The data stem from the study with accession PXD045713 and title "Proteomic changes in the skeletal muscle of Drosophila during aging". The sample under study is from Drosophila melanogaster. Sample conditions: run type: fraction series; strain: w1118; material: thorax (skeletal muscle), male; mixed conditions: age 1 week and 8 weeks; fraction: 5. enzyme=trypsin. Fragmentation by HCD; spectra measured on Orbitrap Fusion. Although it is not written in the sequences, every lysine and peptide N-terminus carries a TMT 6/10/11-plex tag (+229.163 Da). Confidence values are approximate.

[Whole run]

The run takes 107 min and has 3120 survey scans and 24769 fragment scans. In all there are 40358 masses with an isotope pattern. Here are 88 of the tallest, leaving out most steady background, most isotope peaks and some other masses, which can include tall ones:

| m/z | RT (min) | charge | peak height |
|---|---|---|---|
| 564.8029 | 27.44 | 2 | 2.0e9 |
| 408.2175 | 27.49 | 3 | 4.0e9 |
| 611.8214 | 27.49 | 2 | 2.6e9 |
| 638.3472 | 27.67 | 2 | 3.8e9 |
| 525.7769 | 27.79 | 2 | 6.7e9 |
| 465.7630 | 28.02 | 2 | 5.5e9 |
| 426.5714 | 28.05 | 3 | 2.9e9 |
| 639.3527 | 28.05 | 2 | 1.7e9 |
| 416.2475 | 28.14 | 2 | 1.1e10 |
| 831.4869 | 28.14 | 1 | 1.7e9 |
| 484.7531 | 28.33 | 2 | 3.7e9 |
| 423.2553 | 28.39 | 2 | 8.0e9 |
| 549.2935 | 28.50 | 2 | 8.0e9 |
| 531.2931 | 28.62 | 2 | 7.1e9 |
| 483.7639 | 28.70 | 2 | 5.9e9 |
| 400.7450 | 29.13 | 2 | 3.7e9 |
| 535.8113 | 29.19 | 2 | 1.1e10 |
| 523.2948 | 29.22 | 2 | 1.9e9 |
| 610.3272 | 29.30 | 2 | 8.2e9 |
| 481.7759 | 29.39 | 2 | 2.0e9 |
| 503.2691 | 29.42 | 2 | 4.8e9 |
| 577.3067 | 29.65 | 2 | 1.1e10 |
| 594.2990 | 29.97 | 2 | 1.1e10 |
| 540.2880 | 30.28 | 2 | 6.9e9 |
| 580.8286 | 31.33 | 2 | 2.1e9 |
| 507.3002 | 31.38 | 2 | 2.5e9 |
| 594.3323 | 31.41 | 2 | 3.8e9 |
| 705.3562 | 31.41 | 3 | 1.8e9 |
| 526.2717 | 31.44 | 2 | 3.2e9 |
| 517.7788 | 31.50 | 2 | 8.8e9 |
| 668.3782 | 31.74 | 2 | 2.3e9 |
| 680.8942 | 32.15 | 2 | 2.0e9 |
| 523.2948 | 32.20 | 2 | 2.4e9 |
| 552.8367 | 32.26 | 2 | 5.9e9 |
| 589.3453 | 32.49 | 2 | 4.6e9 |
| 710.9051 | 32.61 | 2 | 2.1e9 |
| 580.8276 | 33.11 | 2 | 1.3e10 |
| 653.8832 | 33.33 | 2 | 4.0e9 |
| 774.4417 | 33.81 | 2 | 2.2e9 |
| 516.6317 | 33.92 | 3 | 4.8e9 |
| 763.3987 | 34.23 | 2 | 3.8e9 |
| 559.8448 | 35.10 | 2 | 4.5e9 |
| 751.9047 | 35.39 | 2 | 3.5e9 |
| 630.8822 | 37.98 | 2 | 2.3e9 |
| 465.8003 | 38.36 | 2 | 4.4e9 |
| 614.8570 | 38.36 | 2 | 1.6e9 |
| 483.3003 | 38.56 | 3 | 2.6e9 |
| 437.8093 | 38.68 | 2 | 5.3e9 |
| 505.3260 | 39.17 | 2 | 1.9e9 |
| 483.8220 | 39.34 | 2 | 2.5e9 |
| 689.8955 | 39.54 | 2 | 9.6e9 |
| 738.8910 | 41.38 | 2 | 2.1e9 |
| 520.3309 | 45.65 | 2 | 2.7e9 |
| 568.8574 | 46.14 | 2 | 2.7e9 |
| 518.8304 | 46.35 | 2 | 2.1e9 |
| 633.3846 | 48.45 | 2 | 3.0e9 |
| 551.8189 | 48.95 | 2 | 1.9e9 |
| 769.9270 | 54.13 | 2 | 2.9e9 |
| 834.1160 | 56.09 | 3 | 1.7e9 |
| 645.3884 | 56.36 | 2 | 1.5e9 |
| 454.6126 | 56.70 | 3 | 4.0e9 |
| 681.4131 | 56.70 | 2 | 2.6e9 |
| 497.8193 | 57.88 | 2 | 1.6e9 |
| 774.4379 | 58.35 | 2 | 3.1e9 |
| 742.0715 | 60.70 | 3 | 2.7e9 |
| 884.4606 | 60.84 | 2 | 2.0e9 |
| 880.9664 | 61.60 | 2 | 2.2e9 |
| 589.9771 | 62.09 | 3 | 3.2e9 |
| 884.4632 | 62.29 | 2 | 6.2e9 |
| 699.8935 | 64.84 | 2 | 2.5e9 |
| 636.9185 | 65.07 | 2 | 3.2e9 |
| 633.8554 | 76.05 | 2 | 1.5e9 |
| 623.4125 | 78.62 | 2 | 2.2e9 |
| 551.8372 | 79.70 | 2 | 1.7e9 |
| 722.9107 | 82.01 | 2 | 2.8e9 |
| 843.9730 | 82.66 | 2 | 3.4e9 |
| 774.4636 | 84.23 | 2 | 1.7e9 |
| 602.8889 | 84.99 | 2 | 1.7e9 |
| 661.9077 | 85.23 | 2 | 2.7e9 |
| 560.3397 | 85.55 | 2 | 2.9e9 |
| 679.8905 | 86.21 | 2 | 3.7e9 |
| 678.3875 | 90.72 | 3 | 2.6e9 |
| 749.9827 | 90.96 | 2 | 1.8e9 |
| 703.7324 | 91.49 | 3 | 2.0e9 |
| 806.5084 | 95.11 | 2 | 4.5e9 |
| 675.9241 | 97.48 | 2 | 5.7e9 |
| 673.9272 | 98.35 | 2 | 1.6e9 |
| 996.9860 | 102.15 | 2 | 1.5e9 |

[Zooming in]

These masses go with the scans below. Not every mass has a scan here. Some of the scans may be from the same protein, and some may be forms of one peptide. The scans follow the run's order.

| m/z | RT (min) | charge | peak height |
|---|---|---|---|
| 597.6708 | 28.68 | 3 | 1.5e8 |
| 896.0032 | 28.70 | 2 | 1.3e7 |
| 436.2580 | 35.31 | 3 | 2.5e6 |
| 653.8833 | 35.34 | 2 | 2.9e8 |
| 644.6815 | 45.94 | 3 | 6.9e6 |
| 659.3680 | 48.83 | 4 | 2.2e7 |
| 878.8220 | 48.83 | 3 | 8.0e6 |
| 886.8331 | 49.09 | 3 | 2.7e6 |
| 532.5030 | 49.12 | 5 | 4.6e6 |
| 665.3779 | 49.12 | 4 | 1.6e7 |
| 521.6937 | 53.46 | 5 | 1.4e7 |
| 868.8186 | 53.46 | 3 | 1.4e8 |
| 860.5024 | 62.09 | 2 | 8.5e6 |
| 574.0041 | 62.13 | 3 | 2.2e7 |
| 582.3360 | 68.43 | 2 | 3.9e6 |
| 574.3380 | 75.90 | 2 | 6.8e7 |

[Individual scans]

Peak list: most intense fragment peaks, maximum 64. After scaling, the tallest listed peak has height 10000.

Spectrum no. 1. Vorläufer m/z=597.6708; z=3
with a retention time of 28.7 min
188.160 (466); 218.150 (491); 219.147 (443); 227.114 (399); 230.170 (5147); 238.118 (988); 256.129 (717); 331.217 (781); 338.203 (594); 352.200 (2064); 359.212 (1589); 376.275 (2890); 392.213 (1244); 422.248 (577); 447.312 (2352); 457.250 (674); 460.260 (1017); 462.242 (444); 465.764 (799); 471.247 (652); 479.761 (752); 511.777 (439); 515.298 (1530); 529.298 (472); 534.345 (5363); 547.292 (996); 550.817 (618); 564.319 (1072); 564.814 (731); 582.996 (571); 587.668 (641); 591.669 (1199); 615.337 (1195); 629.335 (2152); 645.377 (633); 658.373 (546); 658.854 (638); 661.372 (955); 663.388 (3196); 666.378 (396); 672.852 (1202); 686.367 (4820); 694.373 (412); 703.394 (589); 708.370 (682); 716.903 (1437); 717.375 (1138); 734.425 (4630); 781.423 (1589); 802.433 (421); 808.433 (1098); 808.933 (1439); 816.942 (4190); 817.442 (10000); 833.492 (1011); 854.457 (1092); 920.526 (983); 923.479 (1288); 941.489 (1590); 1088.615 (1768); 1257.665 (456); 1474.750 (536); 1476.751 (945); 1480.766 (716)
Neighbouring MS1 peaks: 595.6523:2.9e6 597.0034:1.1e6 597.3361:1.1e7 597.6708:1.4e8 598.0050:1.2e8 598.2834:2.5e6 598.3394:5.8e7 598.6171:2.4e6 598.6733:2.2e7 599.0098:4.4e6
Suggested sequence: ETSRPASVAESAK, 0.99
From: Microtubule-associated protein futsch (futsch, Q9W596)
Peak labels: y1+ 376.275, y2+ 447.312, y3+ 534.345, y4+ 663.388, y5+ 734.425, y6+ 833.492, y7+ 920.526, y9+ 1088.615, y11++ 666.378, y12++ 716.903, b1+ 359.212, b2+ 460.260, b3+ 547.292, b4+ 703.394, b4++ 352.200, b7++ 479.761, b8++ 529.298, b9++ 564.814, b10+ 1257.665, b10++ 629.335, b11++ 672.852, b12++ 708.370, y4-H2O+ 645.377, b4-NH3+ 686.367, b5-NH3++ 392.213, b6-NH3+ 854.457, b7-NH3+ 941.489, b7-NH3++ 471.247, a1+ 331.217, precursor-H2O+++ 591.669, internal PAS-H2O 238.118, internal PAS 256.129, intact tag 230.170

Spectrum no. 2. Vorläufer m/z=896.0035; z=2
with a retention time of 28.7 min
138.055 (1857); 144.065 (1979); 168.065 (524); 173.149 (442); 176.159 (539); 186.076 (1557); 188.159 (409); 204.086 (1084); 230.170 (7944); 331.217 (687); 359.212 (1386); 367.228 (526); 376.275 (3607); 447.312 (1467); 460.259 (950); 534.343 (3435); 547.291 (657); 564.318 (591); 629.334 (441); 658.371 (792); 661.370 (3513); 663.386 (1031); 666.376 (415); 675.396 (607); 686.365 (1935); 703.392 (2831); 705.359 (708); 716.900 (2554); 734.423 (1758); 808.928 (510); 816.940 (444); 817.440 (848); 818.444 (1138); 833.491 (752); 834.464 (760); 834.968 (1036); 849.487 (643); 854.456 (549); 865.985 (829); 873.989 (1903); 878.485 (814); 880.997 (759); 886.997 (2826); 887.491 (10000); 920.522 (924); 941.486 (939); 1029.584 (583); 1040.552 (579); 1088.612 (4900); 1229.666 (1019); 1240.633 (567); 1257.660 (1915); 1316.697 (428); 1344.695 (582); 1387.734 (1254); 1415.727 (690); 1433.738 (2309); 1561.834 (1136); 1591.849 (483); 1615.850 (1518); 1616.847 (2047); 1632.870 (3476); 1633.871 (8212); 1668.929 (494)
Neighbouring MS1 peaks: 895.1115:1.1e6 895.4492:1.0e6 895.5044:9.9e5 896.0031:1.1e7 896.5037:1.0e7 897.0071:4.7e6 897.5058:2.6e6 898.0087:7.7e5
Same neutral mass as scan 1, at another charge and at about the same time. Shared peaks include that scan's y3+, y4+, y5+, y6+, y7+, y9+, y11++ and y12++.
Suggested sequence: ETSRPASVAESAK, 0.99
From: Microtubule-associated protein futsch (futsch, Q9W596)
Peak labels: y1+ 376.275, y2+ 447.312, y3+ 534.343, y4+ 663.386, y5+ 734.423, y6+ 833.491, y7+ 920.522, y9+ 1088.612, y11++ 666.376, y12++ 716.900, b1+ 359.212, b2+ 460.259, b3+ 547.291, b4+ 703.392, b10+ 1257.660, b10++ 629.334, b11+ 1344.695, b12+ 1415.727, b4-NH3+ 686.365, b6-NH3+ 854.456, b7-NH3+ 941.486, b8-NH3+ 1040.552, b10-NH3+ 1240.633, a1+ 331.217, a4+ 675.396, a10+ 1229.666, a11+ 1316.697, a12+ 1387.734, precursor-H2O++ 886.997, precursor-NH3++ 887.491, intact tag 230.170

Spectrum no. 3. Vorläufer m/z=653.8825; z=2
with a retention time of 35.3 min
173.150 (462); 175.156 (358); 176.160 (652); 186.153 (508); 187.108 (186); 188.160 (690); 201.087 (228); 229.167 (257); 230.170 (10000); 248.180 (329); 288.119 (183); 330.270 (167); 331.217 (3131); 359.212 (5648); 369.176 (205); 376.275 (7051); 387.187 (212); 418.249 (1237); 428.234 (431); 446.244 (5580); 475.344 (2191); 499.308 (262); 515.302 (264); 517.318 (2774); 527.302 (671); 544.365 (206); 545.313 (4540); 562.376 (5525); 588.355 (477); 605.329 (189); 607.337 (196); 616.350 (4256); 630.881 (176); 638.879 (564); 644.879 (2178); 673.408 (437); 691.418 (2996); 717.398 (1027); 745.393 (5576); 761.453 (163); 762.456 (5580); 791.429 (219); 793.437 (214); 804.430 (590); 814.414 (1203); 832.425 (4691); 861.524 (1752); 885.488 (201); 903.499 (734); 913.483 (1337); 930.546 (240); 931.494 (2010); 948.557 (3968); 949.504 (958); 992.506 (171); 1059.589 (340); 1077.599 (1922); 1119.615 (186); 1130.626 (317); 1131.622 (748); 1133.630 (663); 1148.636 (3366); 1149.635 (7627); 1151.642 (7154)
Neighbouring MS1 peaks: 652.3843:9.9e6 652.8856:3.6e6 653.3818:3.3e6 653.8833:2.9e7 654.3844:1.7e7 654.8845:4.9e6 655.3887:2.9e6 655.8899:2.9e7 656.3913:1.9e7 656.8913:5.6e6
Suggested sequence: ESVAESVK, 0.99
From: Microtubule-associated protein futsch (futsch, Q9W596)
Peak labels: y1+ 376.275, y2+ 475.344, y3+ 562.376, y4+ 691.418, y5+ 762.456, y6+ 861.524, y7+ 948.557, b1+ 359.212, b2+ 446.244, b3+ 545.313, b4+ 616.350, b5+ 745.393, b6+ 832.425, b7+ 931.494, y3-H2O+ 544.365, y4-H2O+ 673.408, y7-H2O+ 930.546, b2-H2O+ 428.234, b3-H2O+ 527.302, b6-H2O+ 814.414, b7-H2O+ 913.483, a1+ 331.217, a2+ 418.249, a3+ 517.318, a4+ 588.355, a5+ 717.398, a6+ 804.430, a7+ 903.499, precursor-H2O++ 644.879, internal SV 187.108, internal AE 201.087, internal AES 288.119, internal SVAE 387.187, intact tag 230.170

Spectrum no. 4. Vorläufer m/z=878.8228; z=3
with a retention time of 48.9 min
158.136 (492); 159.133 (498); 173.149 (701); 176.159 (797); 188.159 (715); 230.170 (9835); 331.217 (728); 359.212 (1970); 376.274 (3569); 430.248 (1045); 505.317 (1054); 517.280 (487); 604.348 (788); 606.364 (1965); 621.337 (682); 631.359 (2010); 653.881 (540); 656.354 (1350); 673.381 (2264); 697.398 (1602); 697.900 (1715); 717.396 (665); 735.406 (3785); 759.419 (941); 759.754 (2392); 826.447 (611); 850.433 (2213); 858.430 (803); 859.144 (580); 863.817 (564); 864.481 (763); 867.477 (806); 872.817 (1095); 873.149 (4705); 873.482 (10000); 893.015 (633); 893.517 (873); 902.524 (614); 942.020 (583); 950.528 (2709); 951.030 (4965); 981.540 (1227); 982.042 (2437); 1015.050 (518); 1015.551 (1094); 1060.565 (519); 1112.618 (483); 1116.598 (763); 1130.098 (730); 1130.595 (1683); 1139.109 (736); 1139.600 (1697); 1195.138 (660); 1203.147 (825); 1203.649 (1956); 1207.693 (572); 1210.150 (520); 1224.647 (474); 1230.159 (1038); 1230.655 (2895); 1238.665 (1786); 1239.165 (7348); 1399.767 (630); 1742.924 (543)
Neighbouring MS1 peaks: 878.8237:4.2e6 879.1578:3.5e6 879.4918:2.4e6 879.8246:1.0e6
Suggested sequence: EASRPGSVVESVKDETEK, 0.99
From: Microtubule-associated protein futsch (futsch, Q9W596)
Peak labels: y1+ 376.274, y2+ 505.317, y3+ 606.364, y4+ 735.406, y5+ 850.433, y6+ 1207.693, y6++ 604.348, y7++ 653.881, y8++ 697.398, y14++ 981.540, y17+++ 759.419, b1+ 359.212, b2+ 430.248, b3+ 517.280, b4+ 673.381, b9+ 1112.618, b10++ 621.337, b13++ 893.015, b14++ 950.528, b15++ 1015.050, b17++ 1130.098, y4-H2O+ 717.396, b4-NH3+ 656.354, b10-NH3+ 1224.647, b14-NH3++ 942.020, a1+ 331.217, precursor-H2O+++ 872.817, precursor-NH3+++ 873.149, intact tag 230.170, y8++ 13C 697.900, y17+++ 13C 759.754, precursor-NH3+++ 13C 873.482, b13++ 13C 893.517, b14++ 13C 951.030, y14++ 13C 982.042, b15++ 13C 1015.551, b17++ 13C 1130.595

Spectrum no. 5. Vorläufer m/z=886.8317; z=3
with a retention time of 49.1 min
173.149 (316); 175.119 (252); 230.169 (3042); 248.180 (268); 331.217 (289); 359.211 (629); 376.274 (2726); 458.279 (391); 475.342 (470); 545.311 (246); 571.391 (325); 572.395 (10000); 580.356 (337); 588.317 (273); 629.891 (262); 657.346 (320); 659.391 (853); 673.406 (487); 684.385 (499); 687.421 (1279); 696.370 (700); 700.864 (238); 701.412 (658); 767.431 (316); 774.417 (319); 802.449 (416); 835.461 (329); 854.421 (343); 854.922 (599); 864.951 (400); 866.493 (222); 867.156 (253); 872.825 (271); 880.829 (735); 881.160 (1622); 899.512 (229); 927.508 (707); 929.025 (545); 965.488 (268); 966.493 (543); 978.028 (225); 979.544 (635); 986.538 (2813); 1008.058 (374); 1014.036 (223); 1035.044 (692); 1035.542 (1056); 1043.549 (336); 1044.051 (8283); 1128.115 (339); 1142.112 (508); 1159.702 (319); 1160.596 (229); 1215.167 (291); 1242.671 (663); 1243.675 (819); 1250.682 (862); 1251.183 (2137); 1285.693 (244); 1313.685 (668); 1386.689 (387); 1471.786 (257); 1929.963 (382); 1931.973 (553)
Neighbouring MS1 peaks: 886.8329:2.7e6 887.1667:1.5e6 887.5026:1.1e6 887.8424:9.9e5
Compared with scan 3, this peptide measures about 1351.72 Da heavier. Shared peaks include scan 3's b1+, y1+ and y2+.
Suggested sequence: EVSRPESVAESVKDDPVK, 0.99
From: Microtubule-associated protein futsch (futsch, Q9W596)
Peak labels: y1+ 376.274, y2+ 475.342, y3+ 572.395, y4+ 687.421, y5+ 802.449, y6+ 1159.702, y6++ 580.356, y7++ 629.891, y8++ 673.406, y12++ 866.493, y14++ 979.544, y17+++ 767.431, b1+ 359.211, b2+ 458.279, b3+ 545.311, b4+ 701.412, b6+ 927.508, b10+ 1313.685, b10++ 657.346, b11++ 700.864, b13++ 929.025, b14++ 986.538, b15++ 1044.051, b17++ 1142.112, b4-NH3+ 684.385, b14-NH3++ 978.028, b15-H2O++ 1035.044, b15-NH3++ 1035.542, a1+ 331.217, a6+ 899.512, a10+ 1285.693, precursor-H2O+++ 880.829, precursor-NH3+++ 881.160, internal KDD 588.317, internal SVKD 659.391, intact tag 230.169

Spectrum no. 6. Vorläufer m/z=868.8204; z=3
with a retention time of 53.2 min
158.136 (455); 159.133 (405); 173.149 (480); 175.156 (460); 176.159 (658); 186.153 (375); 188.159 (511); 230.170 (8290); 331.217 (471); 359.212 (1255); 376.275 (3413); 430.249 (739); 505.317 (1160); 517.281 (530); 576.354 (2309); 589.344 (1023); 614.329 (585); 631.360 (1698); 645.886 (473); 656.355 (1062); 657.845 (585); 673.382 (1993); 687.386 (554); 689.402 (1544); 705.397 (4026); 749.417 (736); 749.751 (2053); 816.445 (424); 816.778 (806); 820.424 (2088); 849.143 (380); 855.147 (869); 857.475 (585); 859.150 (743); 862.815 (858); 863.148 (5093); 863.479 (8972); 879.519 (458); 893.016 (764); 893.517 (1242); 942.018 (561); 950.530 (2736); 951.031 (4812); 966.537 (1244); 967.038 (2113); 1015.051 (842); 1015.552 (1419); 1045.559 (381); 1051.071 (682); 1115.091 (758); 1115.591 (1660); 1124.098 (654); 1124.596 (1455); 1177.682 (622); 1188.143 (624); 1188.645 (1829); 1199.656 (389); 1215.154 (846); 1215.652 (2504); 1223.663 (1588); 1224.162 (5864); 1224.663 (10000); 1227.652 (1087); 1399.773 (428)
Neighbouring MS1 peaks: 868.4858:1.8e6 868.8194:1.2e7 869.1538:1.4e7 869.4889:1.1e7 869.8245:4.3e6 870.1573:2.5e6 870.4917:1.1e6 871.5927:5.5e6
Suggested sequence: EASRPASVAESIKDEAEK, 0.99
From: Microtubule-associated protein futsch (futsch, Q9W596)
Peak labels: y1+ 376.275, y2+ 505.317, y3+ 576.354, y4+ 705.397, y5+ 820.424, y6+ 1177.682, y6++ 589.344, y7++ 645.886, y8++ 689.402, y14++ 966.537, y17+++ 749.417, b1+ 359.212, b2+ 430.249, b3+ 517.281, b4+ 673.382, b10+ 1227.652, b10++ 614.329, b11++ 657.845, b13++ 893.016, b14++ 950.530, b15++ 1015.051, b17++ 1115.091, y4-H2O+ 687.386, b4-NH3+ 656.355, b14-NH3++ 942.018, a1+ 331.217, a10+ 1199.656, precursor-H2O+++ 862.815, precursor-NH3+++ 863.148, intact tag 230.170, precursor-NH3+++ 13C 863.479, b13++ 13C 893.517, b14++ 13C 951.031, y14++ 13C 967.038, b15++ 13C 1015.552, b17++ 13C 1115.591

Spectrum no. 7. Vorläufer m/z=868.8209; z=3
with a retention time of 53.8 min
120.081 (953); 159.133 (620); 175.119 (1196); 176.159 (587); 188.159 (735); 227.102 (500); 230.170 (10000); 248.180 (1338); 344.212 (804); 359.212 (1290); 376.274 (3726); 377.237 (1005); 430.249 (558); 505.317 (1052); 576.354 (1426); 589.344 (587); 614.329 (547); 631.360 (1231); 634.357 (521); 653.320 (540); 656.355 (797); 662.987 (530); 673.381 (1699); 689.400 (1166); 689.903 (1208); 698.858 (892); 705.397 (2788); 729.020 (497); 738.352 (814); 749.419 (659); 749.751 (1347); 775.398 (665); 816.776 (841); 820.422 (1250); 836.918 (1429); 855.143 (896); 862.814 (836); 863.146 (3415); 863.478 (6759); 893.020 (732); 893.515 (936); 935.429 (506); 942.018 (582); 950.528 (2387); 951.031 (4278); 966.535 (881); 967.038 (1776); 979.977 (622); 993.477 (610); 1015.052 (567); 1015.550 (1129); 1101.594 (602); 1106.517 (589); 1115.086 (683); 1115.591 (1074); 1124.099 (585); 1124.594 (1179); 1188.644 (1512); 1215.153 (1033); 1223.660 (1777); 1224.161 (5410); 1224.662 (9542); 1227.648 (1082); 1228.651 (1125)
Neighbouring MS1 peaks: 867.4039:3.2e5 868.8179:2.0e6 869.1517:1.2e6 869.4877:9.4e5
Same precursor as scan 6. The peaks in common include scan 6's y2+, y3+, y4+, y5+, y6++, y8++, y14++ and y17+++.
Suggested sequence: EASRPASVAESIKDEAEK, 0.99
From: Microtubule-associated protein futsch (futsch, Q9W596)
Peak labels: y1+ 376.274, y2+ 505.317, y3+ 576.354, y4+ 705.397, y5+ 820.422, y6++ 589.344, y8++ 689.400, y14++ 966.535, y17+++ 749.419, b1+ 359.212, b2+ 430.249, b4+ 673.381, b10+ 1227.648, b10++ 614.329, b13++ 893.020, b14++ 950.528, b15++ 1015.052, b17++ 1115.086, b4-NH3+ 656.355, b14-NH3++ 942.018, precursor-H2O+++ 862.814, precursor-NH3+++ 863.146, intact tag 230.170, y8++ 13C 689.903, y17+++ 13C 749.751, precursor-NH3+++ 13C 863.478, b13++ 13C 893.515, b14++ 13C 951.031, y14++ 13C 967.038, b15++ 13C 1015.550, b17++ 13C 1115.591, b10+ 13C 1228.651

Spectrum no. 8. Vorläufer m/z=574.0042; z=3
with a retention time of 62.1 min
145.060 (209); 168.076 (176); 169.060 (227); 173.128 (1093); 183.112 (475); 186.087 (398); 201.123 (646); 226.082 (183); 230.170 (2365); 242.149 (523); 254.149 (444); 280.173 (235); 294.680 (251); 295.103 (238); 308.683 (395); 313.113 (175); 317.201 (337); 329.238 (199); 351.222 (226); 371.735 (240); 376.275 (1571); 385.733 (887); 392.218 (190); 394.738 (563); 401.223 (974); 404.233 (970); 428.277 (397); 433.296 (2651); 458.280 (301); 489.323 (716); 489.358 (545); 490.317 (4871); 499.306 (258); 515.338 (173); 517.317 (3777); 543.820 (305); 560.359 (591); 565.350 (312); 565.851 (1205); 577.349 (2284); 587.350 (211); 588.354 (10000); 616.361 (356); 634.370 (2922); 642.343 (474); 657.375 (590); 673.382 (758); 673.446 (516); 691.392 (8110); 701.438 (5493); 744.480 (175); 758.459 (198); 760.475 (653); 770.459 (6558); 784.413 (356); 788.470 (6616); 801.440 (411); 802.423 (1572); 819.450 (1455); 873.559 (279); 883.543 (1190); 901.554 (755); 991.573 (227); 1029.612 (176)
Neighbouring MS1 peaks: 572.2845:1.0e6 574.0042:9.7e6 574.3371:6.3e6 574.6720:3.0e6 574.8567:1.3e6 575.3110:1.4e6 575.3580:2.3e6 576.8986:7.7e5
Suggested sequence: SSLALSLQGGSGGK, 0.99
From: Microtubule-associated protein futsch (futsch, Q9W596)
Peak labels: y1+ 376.275, y2+ 433.296, y3+ 490.317, y4+ 577.349, y5+ 634.370, y6+ 691.392, y7+ 819.450, b1+ 317.201, b2+ 404.233, b3+ 517.317, b4+ 588.354, b5+ 701.438, b6+ 788.470, b7+ 901.554, b8+ 1029.612, y4-H2O++ 280.173, y5-H2O+ 616.361, y5-H2O++ 308.683, y6-H2O+ 673.382, y7-H2O+ 801.440, y7-NH3+ 802.423, y7-H2O++ 401.223, b3-H2O+ 499.306, b6-H2O+ 770.459, b7-H2O+ 883.543, a3+ 489.323, a4+ 560.359, a5+ 673.446, a6+ 760.475, a7+ 873.559, internal GS 145.060, internal SL-CO 173.128, internal SL-H2O 183.112, internal QG 186.087, internal SL 201.123, internal LQ 242.149, intact tag 230.170

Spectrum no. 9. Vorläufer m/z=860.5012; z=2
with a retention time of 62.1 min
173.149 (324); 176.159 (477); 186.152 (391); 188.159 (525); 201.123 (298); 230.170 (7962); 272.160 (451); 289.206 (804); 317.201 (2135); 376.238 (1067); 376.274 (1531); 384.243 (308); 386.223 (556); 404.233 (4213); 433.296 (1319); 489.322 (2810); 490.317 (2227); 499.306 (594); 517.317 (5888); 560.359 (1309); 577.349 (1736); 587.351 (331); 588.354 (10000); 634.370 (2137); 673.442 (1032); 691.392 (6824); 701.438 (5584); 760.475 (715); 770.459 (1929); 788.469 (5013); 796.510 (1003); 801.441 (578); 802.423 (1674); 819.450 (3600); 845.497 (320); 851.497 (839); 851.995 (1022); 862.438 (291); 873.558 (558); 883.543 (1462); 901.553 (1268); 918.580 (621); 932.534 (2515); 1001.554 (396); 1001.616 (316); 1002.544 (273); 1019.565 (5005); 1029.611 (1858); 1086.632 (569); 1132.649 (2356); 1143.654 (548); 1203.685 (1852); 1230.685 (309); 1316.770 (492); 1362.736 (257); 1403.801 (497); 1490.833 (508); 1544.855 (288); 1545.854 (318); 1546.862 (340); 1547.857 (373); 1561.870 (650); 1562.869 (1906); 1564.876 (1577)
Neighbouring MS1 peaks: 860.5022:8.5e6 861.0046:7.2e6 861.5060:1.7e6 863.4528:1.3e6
The same neutral mass as scan 8, at another charge and at about the same time. Recurring here: scan 8's b8+, y1+, y2+, y3+, y4+, y5+, y6+ and y7+.
Suggested sequence: SSLALSLQGGSGGK, 0.99
From: Microtubule-associated protein futsch (futsch, Q9W596)
Peak labels: y1+ 376.274, y2+ 433.296, y3+ 490.317, y4+ 577.349, y5+ 634.370, y6+ 691.392, y7+ 819.450, y8+ 932.534, y9+ 1019.565, y10+ 1132.649, y11+ 1203.685, y12+ 1316.770, y13+ 1403.801, b1+ 317.201, b2+ 404.233, b3+ 517.317, b4+ 588.354, b5+ 701.438, b6+ 788.469, b7+ 901.553, b8+ 1029.611, b9+ 1086.632, b10+ 1143.654, b11+ 1230.685, y7-H2O+ 801.441, y7-NH3+ 802.423, y9-H2O+ 1001.554, y9-NH3+ 1002.544, b2-H2O+ 386.223, b3-H2O+ 499.306, b6-H2O+ 770.459, b7-H2O+ 883.543, a1+ 289.206, a2+ 376.238, a3+ 489.322, a4+ 560.359, a5+ 673.442, a6+ 760.475, a7+ 873.558, a8+ 1001.616, precursor-H2O++ 851.497, precursor-NH3++ 851.995, internal SL 201.123, internal SLA 272.160, intact tag 230.170

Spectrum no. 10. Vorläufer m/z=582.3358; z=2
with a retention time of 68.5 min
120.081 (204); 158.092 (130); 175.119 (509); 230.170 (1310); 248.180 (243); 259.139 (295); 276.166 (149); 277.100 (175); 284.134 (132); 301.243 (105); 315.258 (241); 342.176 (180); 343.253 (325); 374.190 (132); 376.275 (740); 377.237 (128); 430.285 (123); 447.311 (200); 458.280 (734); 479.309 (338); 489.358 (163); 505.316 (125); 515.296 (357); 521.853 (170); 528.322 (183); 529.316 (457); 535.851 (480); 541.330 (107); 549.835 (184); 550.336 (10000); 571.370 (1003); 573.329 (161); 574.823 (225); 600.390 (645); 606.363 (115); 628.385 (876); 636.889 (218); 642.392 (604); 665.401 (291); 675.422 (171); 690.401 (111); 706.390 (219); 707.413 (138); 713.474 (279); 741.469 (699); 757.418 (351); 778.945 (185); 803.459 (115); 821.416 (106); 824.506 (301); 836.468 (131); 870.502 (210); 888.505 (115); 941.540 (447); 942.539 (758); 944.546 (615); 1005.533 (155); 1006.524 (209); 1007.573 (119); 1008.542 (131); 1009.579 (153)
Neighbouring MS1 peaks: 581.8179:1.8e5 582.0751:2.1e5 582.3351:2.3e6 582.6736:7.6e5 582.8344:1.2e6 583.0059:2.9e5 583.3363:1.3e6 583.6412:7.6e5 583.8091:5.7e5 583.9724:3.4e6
Suggested sequence: LDAVLM(ox)TR, 0.99
From: Microtubule-associated protein futsch (futsch, Q9W596)
Peak labels: y1+ 175.119, y2+ 276.166, y6+ 706.390, y7+ 821.416, b1+ 343.253, b2+ 458.280, b3+ 529.316, b4+ 628.385, b5+ 741.469, b6+ 888.505, y1-NH3+ 158.092, y2-NH3+ 259.139, y6-CH4SO+ 642.392, y7-CH4SO+ 757.418, b6-CH4SO+ 824.506, a1+ 315.258, a2+ 430.285, a4+ 600.390, a5+ 713.474, precursor-CH4SO++ 550.336, precursor-H2O++ 573.329, intact tag 230.170

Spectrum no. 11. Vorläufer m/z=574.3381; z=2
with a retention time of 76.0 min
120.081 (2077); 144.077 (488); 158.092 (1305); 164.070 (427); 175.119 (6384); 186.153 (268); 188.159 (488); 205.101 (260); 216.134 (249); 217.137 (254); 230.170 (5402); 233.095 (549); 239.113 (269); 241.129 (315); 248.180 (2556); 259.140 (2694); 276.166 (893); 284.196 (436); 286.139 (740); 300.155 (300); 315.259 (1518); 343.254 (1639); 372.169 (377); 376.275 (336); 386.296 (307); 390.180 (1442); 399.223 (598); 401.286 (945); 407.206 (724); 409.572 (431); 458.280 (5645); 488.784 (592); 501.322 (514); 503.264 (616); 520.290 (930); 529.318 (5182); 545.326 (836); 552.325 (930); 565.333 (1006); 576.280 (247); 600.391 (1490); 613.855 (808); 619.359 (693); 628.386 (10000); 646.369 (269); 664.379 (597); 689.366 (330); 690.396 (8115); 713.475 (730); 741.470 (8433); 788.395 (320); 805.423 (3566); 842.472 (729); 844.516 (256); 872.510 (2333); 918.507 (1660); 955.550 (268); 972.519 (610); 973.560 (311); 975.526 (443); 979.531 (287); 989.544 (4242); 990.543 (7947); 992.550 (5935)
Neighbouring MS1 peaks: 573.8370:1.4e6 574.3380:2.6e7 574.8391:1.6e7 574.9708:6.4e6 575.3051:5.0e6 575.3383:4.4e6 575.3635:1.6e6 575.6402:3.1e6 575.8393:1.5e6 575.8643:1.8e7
Relative to scan 10, the neutral mass is about 16.00 Da lighter. Recurring here: that scan's b1+, b2+, b3+, b4+, b5+, y1+ and y2+. Moved by the same mass: scan 10's b6+ to 872.510, y6+ to 690.396, y7+ to 805.423.
Suggested sequence: LDAVLMTR, 0.99
From: Microtubule-associated protein futsch (futsch, Q9W596)
Peak labels: y1+ 175.119, y2+ 276.166, y3+ 407.206, y4+ 520.290, y5+ 619.359, y6+ 690.396, y7+ 805.423, b1+ 343.254, b2+ 458.280, b3+ 529.318, b4+ 628.386, b5+ 741.470, b6+ 872.510, b7+ 973.560, y1-NH3+ 158.092, y2-NH3+ 259.140, y3-NH3+ 390.180, y4-NH3+ 503.264, y7-NH3+ 788.395, b7-H2O+ 955.550, a1+ 315.259, a3+ 501.322, a4+ 600.391, a5+ 713.475, a6+ 844.516, precursor-H2O++ 565.333, internal MT-CO 205.101, internal MT 233.095, internal AVL 284.196, internal DAV 286.139, internal DAVL 399.223, intact tag 230.170

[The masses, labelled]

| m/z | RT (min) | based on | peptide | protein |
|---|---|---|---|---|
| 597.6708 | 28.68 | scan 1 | ETSRPASVAESAK | futsch |
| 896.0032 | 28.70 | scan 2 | ETSRPASVAESAK | futsch |
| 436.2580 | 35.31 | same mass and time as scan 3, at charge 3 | ESVAESVK | futsch |
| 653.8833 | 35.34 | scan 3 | ESVAESVK | futsch |
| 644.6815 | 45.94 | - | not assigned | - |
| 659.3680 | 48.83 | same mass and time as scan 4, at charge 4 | EASRPGSVVESVKDETEK | futsch |
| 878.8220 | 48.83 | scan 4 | EASRPGSVVESVKDETEK | futsch |
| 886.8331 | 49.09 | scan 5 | EVSRPESVAESVKDDPVK | futsch |
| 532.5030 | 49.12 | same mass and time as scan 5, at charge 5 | EVSRPESVAESVKDDPVK | futsch |
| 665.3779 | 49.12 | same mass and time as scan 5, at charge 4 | EVSRPESVAESVKDDPVK | futsch |
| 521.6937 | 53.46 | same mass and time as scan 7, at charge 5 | EASRPASVAESIKDEAEK | futsch |
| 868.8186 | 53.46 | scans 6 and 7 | EASRPASVAESIKDEAEK | futsch |
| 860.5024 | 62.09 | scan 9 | SSLALSLQGGSGGK | futsch |
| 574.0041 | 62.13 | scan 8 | SSLALSLQGGSGGK | futsch |
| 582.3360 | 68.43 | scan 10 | LDAVLM(ox)TR | futsch |
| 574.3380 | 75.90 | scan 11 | LDAVLMTR | futsch |

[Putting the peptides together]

- Scans 1, 2, 3, 4, 5, 6, 7, 8, 9, 10 and 11: 7 peptides of Microtubule-associated protein futsch (futsch, Q9W596). These scans cover residues 380-387, 1566-1573, 1669-1686, 1984-1996, 2068-2085, 2409-2426 and 2655-2668 of its 5495 residues.